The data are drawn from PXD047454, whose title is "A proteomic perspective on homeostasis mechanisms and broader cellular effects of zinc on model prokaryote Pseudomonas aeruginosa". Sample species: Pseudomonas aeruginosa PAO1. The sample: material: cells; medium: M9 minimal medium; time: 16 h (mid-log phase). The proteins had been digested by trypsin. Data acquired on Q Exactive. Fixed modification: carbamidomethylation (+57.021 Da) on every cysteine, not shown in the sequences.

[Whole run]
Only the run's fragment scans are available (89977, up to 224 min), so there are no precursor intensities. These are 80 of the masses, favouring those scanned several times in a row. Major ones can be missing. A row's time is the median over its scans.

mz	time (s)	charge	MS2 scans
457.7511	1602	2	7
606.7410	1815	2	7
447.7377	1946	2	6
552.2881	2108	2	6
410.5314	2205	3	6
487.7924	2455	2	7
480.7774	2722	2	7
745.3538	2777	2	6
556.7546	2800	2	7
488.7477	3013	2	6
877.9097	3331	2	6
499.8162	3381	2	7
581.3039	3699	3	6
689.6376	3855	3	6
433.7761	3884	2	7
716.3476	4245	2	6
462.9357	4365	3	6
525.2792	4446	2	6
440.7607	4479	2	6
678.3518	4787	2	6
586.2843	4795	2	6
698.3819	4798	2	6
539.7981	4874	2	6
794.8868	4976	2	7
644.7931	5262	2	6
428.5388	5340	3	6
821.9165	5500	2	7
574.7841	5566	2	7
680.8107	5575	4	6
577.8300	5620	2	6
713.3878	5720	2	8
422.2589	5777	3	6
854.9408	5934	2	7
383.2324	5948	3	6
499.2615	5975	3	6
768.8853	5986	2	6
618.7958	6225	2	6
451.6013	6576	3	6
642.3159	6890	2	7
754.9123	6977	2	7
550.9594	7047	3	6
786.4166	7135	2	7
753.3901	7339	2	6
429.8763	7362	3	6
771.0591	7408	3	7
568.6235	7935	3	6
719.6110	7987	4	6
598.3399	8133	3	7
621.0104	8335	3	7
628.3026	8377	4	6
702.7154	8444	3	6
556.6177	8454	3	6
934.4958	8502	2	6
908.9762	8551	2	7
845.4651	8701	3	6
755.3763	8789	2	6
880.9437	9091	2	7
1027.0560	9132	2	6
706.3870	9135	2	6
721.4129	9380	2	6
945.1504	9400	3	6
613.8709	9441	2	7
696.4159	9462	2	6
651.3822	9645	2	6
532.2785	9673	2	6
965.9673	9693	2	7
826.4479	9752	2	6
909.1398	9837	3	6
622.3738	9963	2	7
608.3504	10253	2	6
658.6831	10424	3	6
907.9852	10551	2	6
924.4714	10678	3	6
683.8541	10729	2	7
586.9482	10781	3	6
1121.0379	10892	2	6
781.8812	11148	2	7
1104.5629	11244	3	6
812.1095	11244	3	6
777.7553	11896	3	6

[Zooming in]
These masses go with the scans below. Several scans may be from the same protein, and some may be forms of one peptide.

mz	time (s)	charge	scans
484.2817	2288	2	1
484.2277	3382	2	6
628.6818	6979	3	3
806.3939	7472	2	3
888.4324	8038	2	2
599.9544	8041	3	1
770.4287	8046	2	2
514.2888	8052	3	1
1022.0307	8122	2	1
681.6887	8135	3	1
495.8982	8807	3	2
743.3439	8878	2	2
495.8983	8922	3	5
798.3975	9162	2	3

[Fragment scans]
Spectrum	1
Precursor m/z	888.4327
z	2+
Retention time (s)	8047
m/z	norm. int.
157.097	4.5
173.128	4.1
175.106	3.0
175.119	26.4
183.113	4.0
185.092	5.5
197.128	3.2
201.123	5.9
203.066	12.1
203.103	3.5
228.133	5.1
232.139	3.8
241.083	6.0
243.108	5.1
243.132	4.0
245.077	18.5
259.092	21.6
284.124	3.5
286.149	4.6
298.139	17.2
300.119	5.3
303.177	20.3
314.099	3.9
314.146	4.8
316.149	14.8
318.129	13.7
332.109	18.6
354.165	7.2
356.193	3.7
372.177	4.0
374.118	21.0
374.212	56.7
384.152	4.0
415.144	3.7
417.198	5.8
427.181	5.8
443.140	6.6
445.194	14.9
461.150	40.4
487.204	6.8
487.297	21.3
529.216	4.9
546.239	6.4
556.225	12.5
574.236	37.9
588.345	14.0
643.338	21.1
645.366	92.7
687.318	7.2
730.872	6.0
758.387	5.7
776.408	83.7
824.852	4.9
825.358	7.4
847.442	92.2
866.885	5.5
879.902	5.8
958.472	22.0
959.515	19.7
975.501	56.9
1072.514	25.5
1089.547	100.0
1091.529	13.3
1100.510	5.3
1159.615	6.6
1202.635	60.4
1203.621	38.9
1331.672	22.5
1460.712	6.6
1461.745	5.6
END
Ranked matches:
* ISDEELNQAMGTIAQR (99%)
Source protein: Chaperone SurA (surA, Q9I5U3)
Interpreted peaks: 173.13 is a2; 175.12 is y1; 183.11 is b2-18; 201.12 is b2; 203.07 is internal SD; 228.13 is internal LN; 241.08 is internal EE-18; 243.11 is internal NQ; 243.13 is internal EL; 245.08 is internal DE; 259.09 is internal EE; 286.15 is y2-17; 298.14 is b3-18; 303.18 is y2; 314.10 is internal SDE-18; 314.15 is internal NQA; 316.15 is b3; 332.11 is internal SDE; 354.17 is internal EEL-18; 356.19 is internal LNQ; 372.18 is internal EEL; 374.12 is internal DEE; 374.21 is y3; 417.20 is a4; 427.18 is b4-18; 445.19 is b4; 461.15 is internal SDEE; 487.20 is internal DEEL; 487.30 is y4; 546.24 is a5; 556.23 is b5-18; 574.24 is b5; 588.35 is y5; 645.37 is y6; 687.32 is b6; 776.41 is y7; 847.44 is y8; 958.47 is y9-17; 975.50 is y9; 1072.51 is y10-17; 1089.55 is y10; 1202.64 is y11; 1331.67 is y12; 1460.71 is y13

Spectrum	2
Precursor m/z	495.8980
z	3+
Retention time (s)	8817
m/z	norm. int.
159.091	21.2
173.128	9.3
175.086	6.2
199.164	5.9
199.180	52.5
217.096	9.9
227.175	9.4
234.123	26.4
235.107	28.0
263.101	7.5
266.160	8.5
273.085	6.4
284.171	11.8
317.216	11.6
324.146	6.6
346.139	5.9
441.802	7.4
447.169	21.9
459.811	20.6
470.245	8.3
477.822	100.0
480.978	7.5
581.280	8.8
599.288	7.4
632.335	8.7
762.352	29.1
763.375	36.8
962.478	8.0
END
Ranked matches:
* NFDFTVYEWHK (99%)
Source protein: Leucine-, isoleucine-, valine-, threonine-, and alanine-binding protein (braC, P21175)
Interpreted peaks: 159.09 is imm(W); 234.12 is a2; 266.16 is y2-18; 284.17 is y2; 470.25 is y3; 581.28 is y4-18; 599.29 is y4; 762.35 is y5; 962.48 is y7

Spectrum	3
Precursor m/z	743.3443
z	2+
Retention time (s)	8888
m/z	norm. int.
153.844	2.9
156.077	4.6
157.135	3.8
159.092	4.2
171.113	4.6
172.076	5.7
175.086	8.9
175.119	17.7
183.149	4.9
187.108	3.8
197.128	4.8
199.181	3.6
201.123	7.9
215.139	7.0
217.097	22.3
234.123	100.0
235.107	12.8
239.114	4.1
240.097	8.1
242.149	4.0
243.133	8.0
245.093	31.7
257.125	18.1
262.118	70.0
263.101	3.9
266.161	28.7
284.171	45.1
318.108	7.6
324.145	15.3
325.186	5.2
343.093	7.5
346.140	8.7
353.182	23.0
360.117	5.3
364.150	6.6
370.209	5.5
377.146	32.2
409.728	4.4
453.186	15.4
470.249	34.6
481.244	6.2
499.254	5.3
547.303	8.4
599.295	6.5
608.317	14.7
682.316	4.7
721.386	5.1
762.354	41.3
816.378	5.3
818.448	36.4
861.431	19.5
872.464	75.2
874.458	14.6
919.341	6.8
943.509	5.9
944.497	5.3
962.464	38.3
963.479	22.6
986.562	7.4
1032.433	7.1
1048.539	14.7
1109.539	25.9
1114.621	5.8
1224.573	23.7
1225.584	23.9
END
Same neutral mass as scan 2, at another charge. Recurring here: scan 2's y2, y3, y4, y5 and y7.
Ranked matches:
* NFDFTVYEWHK (99%)
Source protein: Leucine-, isoleucine-, valine-, threonine-, and alanine-binding protein (braC, P21175)
Interpreted peaks: 159.09 is imm(W); 201.12 is internal TV; 234.12 is a2; 235.11 is internal FD-28; 245.09 is b2-17; 262.12 is b2; 263.10 is internal FD; 266.16 is y2-18; 284.17 is y2; 324.15 is internal WH; 346.14 is internal DFT-18; 360.12 is b3-17; 364.15 is internal DFT; 377.15 is b3; 453.19 is internal EWH; 470.25 is y3; 599.30 is y4; 762.35 is y5; 861.43 is y6; 962.46 is y7; 1109.54 is y8; 1224.57 is y9; 1225.58 is y9 isotope

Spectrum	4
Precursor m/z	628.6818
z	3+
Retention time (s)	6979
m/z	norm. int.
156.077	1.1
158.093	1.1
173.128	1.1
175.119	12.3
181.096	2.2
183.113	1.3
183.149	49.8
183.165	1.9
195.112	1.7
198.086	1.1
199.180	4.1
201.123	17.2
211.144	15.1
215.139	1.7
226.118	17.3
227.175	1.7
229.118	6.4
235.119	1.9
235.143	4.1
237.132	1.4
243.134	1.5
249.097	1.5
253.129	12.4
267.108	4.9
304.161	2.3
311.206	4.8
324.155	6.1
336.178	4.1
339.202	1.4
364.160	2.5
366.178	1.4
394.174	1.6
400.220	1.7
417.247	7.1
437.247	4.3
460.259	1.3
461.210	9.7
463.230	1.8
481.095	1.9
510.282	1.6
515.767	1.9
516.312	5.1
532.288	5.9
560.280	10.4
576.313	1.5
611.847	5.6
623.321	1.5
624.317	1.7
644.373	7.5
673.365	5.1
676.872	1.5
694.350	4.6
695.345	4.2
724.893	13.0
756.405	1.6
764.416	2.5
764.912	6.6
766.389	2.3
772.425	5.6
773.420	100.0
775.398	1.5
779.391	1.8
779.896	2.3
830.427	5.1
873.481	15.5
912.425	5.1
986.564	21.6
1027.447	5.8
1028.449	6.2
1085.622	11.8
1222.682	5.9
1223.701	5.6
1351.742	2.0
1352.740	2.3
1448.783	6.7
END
Ranked matches:
* GAPLPPEHVLTQQVLER (99%)
Source protein: Chaperone SurA (surA, Q9I5U3)
Interpreted peaks: 158.09 is y1-17; 175.12 is y1; 183.15 is internal PL-28; 195.11 is internal PP; 211.14 is internal PL; 215.14 is internal LT; 226.12 is b3; 237.13 is internal HV; 243.13 is internal LE; 249.10 is internal EH-18; 267.11 is internal EH; 304.16 is y2; 311.21 is a4; 324.16 is internal PPE; 339.20 is b4; 364.16 is internal PEH; 366.18 is internal EHV; 400.22 is y3-17; 417.25 is y3; 437.25 is y7^2+; 461.21 is internal PPEH; 463.23 is internal PEHV; 516.31 is y4; 560.28 is internal PPEHV; 576.31 is internal PEHVL; 611.85 is y10^2+; 644.37 is y5; 673.37 is internal PPEHVL; 724.89 is y12^2+; 764.42 is y13-18^2+; 764.91 is y13-17^2+; 772.43 is y6; 773.42 is y13^2+; 873.48 is y7; 986.56 is y8; 1085.62 is y9; 1222.68 is y10; 1351.74 is y11; 1352.74 is y11 isotope; 1448.78 is y12

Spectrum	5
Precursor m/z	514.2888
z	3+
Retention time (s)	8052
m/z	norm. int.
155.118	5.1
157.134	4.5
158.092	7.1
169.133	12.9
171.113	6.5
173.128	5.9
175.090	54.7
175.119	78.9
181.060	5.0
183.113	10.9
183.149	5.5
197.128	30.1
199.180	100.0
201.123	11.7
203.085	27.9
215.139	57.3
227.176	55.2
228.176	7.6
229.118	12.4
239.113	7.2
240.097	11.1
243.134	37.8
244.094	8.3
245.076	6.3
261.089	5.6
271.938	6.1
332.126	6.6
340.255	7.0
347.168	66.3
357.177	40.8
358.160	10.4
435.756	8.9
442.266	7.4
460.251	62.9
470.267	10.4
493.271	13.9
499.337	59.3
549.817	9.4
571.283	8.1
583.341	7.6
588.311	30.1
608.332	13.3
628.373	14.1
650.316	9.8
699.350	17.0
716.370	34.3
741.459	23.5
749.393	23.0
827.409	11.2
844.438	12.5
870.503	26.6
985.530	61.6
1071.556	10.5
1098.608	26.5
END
Ranked matches:
* LIIENIQQQIGDR isolated at M+1 (99%)
Source protein: Chaperone SurA (surA, Q9I5U3)
Interpreted peaks: 158.09 is y1-17; 171.11 is internal IG; 175.12 is y1; 199.18 is a2; 215.14 is internal IE-28; 227.18 is b2; 228.18 is b2 isotope; 243.13 is internal IE; 244.09 is internal EN; 340.26 is b3; 347.17 is y3; 357.18 is internal IEN; 460.25 is y4; 571.28 is y5-17; 583.34 is b5; 588.31 is y5; 699.35 is y6-17; 716.37 is y6; 827.41 is y7-17; 844.44 is y7; 1071.56 is y9

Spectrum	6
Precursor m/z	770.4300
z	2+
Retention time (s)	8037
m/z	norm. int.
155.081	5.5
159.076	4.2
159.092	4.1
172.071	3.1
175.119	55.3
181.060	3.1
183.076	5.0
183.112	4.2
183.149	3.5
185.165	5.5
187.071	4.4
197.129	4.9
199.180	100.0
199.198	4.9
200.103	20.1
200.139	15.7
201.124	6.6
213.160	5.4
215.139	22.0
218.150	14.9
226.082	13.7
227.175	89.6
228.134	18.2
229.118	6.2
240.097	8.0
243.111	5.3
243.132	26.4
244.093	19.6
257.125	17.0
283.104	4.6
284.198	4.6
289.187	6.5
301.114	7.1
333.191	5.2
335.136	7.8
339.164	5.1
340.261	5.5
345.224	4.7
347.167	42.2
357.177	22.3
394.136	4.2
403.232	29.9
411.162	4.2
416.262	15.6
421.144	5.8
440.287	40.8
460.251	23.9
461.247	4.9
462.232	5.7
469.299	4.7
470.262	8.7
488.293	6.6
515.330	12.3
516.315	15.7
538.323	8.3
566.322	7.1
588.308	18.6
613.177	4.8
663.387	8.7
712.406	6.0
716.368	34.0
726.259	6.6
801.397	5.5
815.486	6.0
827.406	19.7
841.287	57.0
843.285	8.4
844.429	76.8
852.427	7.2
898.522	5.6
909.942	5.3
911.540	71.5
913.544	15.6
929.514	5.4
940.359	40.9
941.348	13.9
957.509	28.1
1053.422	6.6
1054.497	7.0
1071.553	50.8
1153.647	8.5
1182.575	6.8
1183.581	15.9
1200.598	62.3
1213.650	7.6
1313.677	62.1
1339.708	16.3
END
Ranked matches:
* LIIENIQQQIGDR (99%)
Source protein: Chaperone SurA (surA, Q9I5U3)
Interpreted peaks: 175.12 is y1; 199.18 is a2; 200.14 is internal NI-28; 215.14 is internal IE-28; 226.08 is internal EN-18; 227.18 is b2; 228.13 is internal NI; 243.13 is internal IE; 244.09 is internal EN; 257.13 is internal QQ; 339.16 is internal IEN-18; 340.26 is b3; 347.17 is y3; 357.18 is internal IEN; 460.25 is y4; 469.30 is b4; 470.26 is internal IIEN; 566.32 is b5-17; 588.31 is y5; 716.37 is y6; 827.41 is y7-17; 844.43 is y7; 957.51 is y8; 1071.55 is y9; 1182.58 is y10-18; 1200.60 is y10; 1313.68 is y11

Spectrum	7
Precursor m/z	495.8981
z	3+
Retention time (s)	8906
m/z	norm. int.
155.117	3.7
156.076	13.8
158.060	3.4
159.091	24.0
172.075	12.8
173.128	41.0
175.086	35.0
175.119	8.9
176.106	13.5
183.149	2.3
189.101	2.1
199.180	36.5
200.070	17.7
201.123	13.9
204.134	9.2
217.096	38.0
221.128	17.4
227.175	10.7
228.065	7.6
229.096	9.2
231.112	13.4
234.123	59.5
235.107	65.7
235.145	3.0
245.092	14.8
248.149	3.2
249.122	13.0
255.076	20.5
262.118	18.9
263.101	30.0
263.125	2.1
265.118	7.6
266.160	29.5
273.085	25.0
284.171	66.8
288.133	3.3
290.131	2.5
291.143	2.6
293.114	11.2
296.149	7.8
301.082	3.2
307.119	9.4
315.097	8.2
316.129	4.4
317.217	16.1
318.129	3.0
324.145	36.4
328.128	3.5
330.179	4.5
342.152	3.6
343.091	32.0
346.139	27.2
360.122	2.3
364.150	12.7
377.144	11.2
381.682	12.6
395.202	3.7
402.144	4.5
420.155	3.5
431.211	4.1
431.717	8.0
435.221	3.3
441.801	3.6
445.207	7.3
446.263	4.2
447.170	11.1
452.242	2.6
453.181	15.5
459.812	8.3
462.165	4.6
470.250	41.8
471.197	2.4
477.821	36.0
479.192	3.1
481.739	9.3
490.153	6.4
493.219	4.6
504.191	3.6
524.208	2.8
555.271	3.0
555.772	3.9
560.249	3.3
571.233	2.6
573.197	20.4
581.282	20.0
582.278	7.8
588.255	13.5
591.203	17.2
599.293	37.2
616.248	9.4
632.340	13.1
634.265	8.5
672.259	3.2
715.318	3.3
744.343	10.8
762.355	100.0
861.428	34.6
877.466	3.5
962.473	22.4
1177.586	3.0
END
Same precursor as scan 2. The peaks in common include scan 2's y2, y3, y4, y5 and y7.
Ranked matches:
* NFDFTVYEWHK (99%)
Source protein: Leucine-, isoleucine-, valine-, threonine-, and alanine-binding protein (braC, P21175)
Interpreted peaks: 159.09 is imm(W); 234.12 is a2; 245.09 is b2-17; 262.12 is b2; 266.16 is y2-18; 284.17 is y2; 291.14 is y4-18^2+; 346.14 is internal DFT-18; 360.12 is b3-17; 364.15 is internal DFT; 377.14 is b3; 381.68 is y5^2+; 431.21 is y6^2+; 452.24 is y3-18; 470.25 is y3; 479.19 is internal YEW; 481.74 is y7^2+; 524.21 is b4; 555.27 is y8^2+; 555.77 is y8^2+ isotope; 581.28 is y4-18; 599.29 is y4; 616.25 is internal YEWH; 744.34 is y5-18; 762.36 is y5; 861.43 is y6; 962.47 is y7

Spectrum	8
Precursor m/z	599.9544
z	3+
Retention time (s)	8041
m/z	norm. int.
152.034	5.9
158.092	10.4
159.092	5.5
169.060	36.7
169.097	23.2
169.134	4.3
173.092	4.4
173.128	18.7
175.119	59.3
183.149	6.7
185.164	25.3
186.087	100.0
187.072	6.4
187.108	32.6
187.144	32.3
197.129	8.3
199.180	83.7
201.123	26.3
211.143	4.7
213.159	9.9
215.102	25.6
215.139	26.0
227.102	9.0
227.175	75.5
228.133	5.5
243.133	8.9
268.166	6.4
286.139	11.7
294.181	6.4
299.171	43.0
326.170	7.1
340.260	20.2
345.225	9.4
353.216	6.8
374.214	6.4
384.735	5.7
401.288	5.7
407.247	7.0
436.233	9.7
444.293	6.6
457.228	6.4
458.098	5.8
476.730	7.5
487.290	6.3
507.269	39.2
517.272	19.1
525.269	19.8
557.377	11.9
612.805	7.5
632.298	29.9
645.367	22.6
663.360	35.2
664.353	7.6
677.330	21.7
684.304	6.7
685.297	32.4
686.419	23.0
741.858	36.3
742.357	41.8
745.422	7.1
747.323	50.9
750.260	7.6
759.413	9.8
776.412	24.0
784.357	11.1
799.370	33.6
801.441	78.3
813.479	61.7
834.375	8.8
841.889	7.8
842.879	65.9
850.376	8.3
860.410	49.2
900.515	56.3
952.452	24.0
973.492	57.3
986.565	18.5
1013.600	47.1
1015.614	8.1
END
Relative to scan 1, the neutral mass is about 21.99 Da heavier. The peaks in common include scan 1's b2, y1, y3, y6 and y7.
Ranked matches:
* ISDEELNQAMGTIAQR with a sodium ion in place of a proton (+21.982 Da) (unlocalised) (90%)
Source protein: Chaperone SurA (surA, Q9I5U3)
Interpreted peaks: 158.09 is y1-17; 173.13 is a2; 175.12 is y1; 201.12 is b2; 374.21 is y3; 645.37 is y6; 677.33 is y12^2+; 741.86 is y13^2+; 742.36 is y13^2+ isotope; 776.41 is y7; 799.37 is y14^2+; 834.38 is y15-17^2+; 842.88 is y15^2+

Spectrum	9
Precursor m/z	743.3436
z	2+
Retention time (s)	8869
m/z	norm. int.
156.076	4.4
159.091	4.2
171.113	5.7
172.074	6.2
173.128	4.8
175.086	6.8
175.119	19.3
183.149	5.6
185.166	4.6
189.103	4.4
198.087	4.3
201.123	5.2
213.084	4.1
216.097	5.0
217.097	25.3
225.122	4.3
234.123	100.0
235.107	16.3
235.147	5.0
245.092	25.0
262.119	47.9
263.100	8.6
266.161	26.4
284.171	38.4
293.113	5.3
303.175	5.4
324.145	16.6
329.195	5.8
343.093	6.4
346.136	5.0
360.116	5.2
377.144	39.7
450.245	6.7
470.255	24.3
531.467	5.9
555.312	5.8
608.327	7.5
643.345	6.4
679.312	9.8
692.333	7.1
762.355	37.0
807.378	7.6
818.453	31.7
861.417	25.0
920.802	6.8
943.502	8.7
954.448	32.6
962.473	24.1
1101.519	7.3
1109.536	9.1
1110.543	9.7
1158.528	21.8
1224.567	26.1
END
Same neutral mass as scan 7, at another charge. Recurring here: that scan's b2, b3, y2, y3, y5, y6 and y7.
Ranked matches:
* NFDFTVYEWHK (99%)
Source protein: Leucine-, isoleucine-, valine-, threonine-, and alanine-binding protein (braC, P21175)
Interpreted peaks: 159.09 is imm(W); 173.13 is internal TV-28; 201.12 is internal TV; 234.12 is a2; 235.11 is internal FD-28; 245.09 is b2-17; 262.12 is b2; 263.10 is internal FD; 266.16 is y2-18; 284.17 is y2; 293.11 is internal YE; 324.15 is internal WH; 360.12 is b3-17; 377.14 is b3; 470.26 is y3; 762.36 is y5; 861.42 is y6; 962.47 is y7; 1109.54 is y8; 1110.54 is y8 isotope; 1224.57 is y9

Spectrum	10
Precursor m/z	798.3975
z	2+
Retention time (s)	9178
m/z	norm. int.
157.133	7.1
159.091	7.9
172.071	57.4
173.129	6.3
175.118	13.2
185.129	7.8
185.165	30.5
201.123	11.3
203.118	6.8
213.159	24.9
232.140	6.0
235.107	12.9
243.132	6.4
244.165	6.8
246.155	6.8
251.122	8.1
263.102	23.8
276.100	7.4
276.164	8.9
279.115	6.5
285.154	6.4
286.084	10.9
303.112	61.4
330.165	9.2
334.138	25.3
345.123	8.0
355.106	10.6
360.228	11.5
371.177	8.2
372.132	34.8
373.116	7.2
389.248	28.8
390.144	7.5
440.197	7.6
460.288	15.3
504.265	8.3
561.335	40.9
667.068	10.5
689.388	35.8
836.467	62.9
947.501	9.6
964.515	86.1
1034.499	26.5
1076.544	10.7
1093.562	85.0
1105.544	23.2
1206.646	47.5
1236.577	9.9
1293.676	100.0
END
Ranked matches:
* NGMSLEQFQTALTR (99%)
Source protein: Chaperone SurA (surA, Q9I5U3)
Interpreted peaks: 157.13 is internal AL-28; 172.07 is b2; 173.13 is internal SL-28; 175.12 is y1; 185.13 is internal AL; 201.12 is internal SL; 243.13 is internal LE; 276.10 is internal GMS; 276.16 is y2; 286.08 is b3-17; 303.11 is b3; 330.17 is internal SLE; 372.13 is b4-18; 373.12 is b4-17; 389.25 is y3; 390.14 is b4; 460.29 is y4; 561.34 is y5; 689.39 is y6; 836.47 is y7; 947.50 is y8-17; 964.52 is y8; 1076.54 is y9-17; 1093.56 is y9; 1206.65 is y10; 1293.68 is y11

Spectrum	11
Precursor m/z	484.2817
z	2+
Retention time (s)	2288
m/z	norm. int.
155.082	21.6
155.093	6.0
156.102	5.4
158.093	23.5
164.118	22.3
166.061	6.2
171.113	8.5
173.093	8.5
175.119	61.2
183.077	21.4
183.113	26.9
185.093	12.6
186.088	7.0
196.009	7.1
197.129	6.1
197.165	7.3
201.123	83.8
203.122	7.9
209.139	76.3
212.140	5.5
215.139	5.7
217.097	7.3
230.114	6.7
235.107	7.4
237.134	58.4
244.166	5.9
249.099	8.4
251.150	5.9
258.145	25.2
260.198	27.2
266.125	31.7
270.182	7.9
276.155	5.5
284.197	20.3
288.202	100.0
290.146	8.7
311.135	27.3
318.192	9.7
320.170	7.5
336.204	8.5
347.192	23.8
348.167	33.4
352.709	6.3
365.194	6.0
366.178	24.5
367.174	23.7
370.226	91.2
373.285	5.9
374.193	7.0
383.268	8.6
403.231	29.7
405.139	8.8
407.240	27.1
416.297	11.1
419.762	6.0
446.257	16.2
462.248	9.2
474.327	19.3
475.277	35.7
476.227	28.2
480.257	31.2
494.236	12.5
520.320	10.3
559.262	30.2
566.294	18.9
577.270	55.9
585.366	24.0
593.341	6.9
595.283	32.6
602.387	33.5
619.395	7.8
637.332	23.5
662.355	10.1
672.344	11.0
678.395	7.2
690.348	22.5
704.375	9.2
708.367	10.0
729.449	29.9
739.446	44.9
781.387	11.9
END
Ranked matches:
* EVHQTLLK (99%)
Source protein: Chaperone SurA (surA, Q9I5U3)
Interpreted peaks: 201.12 is a2; 260.20 is y2; 348.17 is b3-18; 365.19 is internal VHQ; 366.18 is b3; 367.17 is internal HQT; 370.23 is y6^2+; 373.29 is y3; 419.76 is y7^2+; 474.33 is y4; 475.28 is precursor-18^2+; 476.23 is b4-18; 480.26 is internal HQTL; 494.24 is b4; 577.27 is b5-18; 585.37 is y5-17; 595.28 is b5; 602.39 is y5; 690.35 is b6-18; 708.37 is b6; 739.45 is y6
Likely interfering peptide: HVVAIVAEK [z=2] - 237.13 is b2; 276.16 is y2; 336.20 is b3; 347.19 is y3; 407.24 is b4; 520.32 is b5; 619.40 is b6; 729.45 is y7

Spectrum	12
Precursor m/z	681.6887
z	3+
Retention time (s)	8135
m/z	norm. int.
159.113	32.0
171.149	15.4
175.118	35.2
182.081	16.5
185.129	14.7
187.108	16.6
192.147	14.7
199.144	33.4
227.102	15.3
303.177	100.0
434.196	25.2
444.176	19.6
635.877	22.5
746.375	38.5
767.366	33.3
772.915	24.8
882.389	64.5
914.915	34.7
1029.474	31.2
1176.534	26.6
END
Ranked matches:
* VVAIVDNDVIMQSQLDQR (60%)
Source protein: Chaperone SurA (surA, Q9I5U3), if the peptide is right
Interpreted peaks: 171.15 is a2; 175.12 is y1; 199.14 is b2; 303.18 is y2; 444.18 is internal VDND; 746.38 is y6

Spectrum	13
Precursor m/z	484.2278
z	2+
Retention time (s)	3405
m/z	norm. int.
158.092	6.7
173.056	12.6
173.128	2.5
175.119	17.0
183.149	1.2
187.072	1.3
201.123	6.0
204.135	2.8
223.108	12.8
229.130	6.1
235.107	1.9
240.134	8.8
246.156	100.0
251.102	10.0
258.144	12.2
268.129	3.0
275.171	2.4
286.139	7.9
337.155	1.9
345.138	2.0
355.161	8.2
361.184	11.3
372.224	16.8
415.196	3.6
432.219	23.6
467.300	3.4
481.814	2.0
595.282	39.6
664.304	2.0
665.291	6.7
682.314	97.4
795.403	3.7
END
Ranked matches:
* DGLSYADAR (99%)
Source protein: Chaperone SurA (surA, Q9I5U3)
Interpreted peaks: 158.09 is y1-17; 173.06 is b2; 173.13 is internal LS-28; 175.12 is y1; 187.07 is internal AD; 201.12 is internal LS; 223.11 is internal SY-28; 229.13 is y2-17; 235.11 is internal YA; 246.16 is y2; 251.10 is internal SY; 258.14 is a3; 268.13 is b3-18; 286.14 is b3; 355.16 is b4-18; 361.18 is y3; 415.20 is y4-17; 432.22 is y4; 595.28 is y5; 664.30 is y6-18; 665.29 is y6-17; 682.31 is y6; 795.40 is y7

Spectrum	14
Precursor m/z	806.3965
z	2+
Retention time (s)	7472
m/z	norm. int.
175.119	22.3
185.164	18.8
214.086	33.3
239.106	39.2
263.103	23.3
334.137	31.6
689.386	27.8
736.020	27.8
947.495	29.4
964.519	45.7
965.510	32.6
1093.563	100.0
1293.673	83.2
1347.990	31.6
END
Compared with scan 10, the neutral mass is about 16.00 Da heavier. The peaks in common include that scan's y1, y6, y8, y9 and y11.
Ranked matches:
* NGM[+15.9949]SLEQFQTALTR (90%)
Source protein: Chaperone SurA (surA, Q9I5U3)
Interpreted peaks: 175.12 is y1; 689.39 is y6; 947.50 is y8-17; 964.52 is y8; 1093.56 is y9; 1293.67 is y11

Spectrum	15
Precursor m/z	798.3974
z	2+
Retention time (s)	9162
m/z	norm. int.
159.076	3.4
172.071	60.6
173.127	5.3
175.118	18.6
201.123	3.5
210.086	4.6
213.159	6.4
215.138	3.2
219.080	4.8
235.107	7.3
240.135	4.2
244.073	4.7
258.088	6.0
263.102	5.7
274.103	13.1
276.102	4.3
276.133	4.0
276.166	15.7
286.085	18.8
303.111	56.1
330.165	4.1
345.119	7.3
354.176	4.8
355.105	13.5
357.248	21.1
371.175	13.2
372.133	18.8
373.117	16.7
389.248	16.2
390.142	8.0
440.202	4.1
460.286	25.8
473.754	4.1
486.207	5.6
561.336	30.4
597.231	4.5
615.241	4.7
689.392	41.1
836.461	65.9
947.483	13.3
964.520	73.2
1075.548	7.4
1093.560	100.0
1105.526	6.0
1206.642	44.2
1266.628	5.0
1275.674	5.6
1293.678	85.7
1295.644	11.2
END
The same precursor as scan 10 and at about the same time. The peaks in common include scan 10's y4, y5, y6, y7, y8, y9, y10 and y11.
Ranked matches:
* NGMSLEQFQTALTR (99%)
Source protein: Chaperone SurA (surA, Q9I5U3)
Interpreted peaks: 172.07 is b2; 173.13 is internal SL-28; 175.12 is y1; 201.12 is internal SL; 215.14 is internal LT; 219.08 is internal MS; 258.09 is internal GMS-18; 276.10 is internal GMS; 276.13 is internal QF; 276.17 is y2; 286.09 is b3-17; 303.11 is b3; 330.17 is internal SLE; 372.13 is b4-18; 373.12 is b4-17; 389.25 is y3; 390.14 is b4; 460.29 is y4; 473.75 is y8-18^2+; 561.34 is y5; 615.24 is b6-17; 689.39 is y6; 836.46 is y7; 947.48 is y8-17; 964.52 is y8; 1075.55 is y9-18; 1093.56 is y9; 1206.64 is y10; 1275.67 is y11-18; 1293.68 is y11

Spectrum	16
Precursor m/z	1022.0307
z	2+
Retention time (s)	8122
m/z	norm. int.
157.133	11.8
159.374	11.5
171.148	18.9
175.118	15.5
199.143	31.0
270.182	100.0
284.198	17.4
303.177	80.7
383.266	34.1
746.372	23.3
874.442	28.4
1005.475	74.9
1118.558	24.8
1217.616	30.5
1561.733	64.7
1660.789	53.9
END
Ranked matches:
* VVAIVDNDVIMQSQLDQR (99%)
Source protein: Chaperone SurA (surA, Q9I5U3)
Interpreted peaks: 171.15 is a2; 175.12 is y1; 199.14 is b2; 270.18 is b3; 284.20 is internal VAI; 303.18 is y2; 383.27 is b4; 746.37 is y6; 874.44 is y7; 1005.48 is y8; 1118.56 is y9; 1217.62 is y10; 1561.73 is y13; 1660.79 is y14

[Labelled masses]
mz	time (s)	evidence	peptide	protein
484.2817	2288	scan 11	EVHQTLLK	surA
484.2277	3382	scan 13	DGLSYADAR	surA
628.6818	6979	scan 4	GAPLPPEHVLTQQVLER	surA
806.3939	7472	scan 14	NGM[+15.9949]SLEQFQTALTR	surA
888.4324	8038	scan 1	ISDEELNQAMGTIAQR	surA
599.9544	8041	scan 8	ISDEELNQAMGTIAQR with a sodium ion in place of a proton (+21.982 Da); the site is not settled	surA
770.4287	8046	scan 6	LIIENIQQQIGDR	surA
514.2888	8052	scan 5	LIIENIQQQIGDR isolated at M+1	surA
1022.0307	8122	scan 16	VVAIVDNDVIMQSQLDQR	surA
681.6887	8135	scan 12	VVAIVDNDVIMQSQLDQR (uncertain)	surA, if the peptide is right
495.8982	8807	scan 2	NFDFTVYEWHK	braC
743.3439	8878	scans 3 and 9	NFDFTVYEWHK	braC
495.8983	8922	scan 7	NFDFTVYEWHK	braC
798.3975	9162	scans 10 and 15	NGMSLEQFQTALTR	surA

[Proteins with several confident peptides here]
- Scans 1, 4, 5, 6, 8, 10, 11, 13, 14, 15 and 16: 7 peptides of Chaperone SurA (surA, Q9I5U3). These scans cover residues 20-37, 40-47, 49-78 and 83-121 of its 417 residues. Scan 12 may belong here too.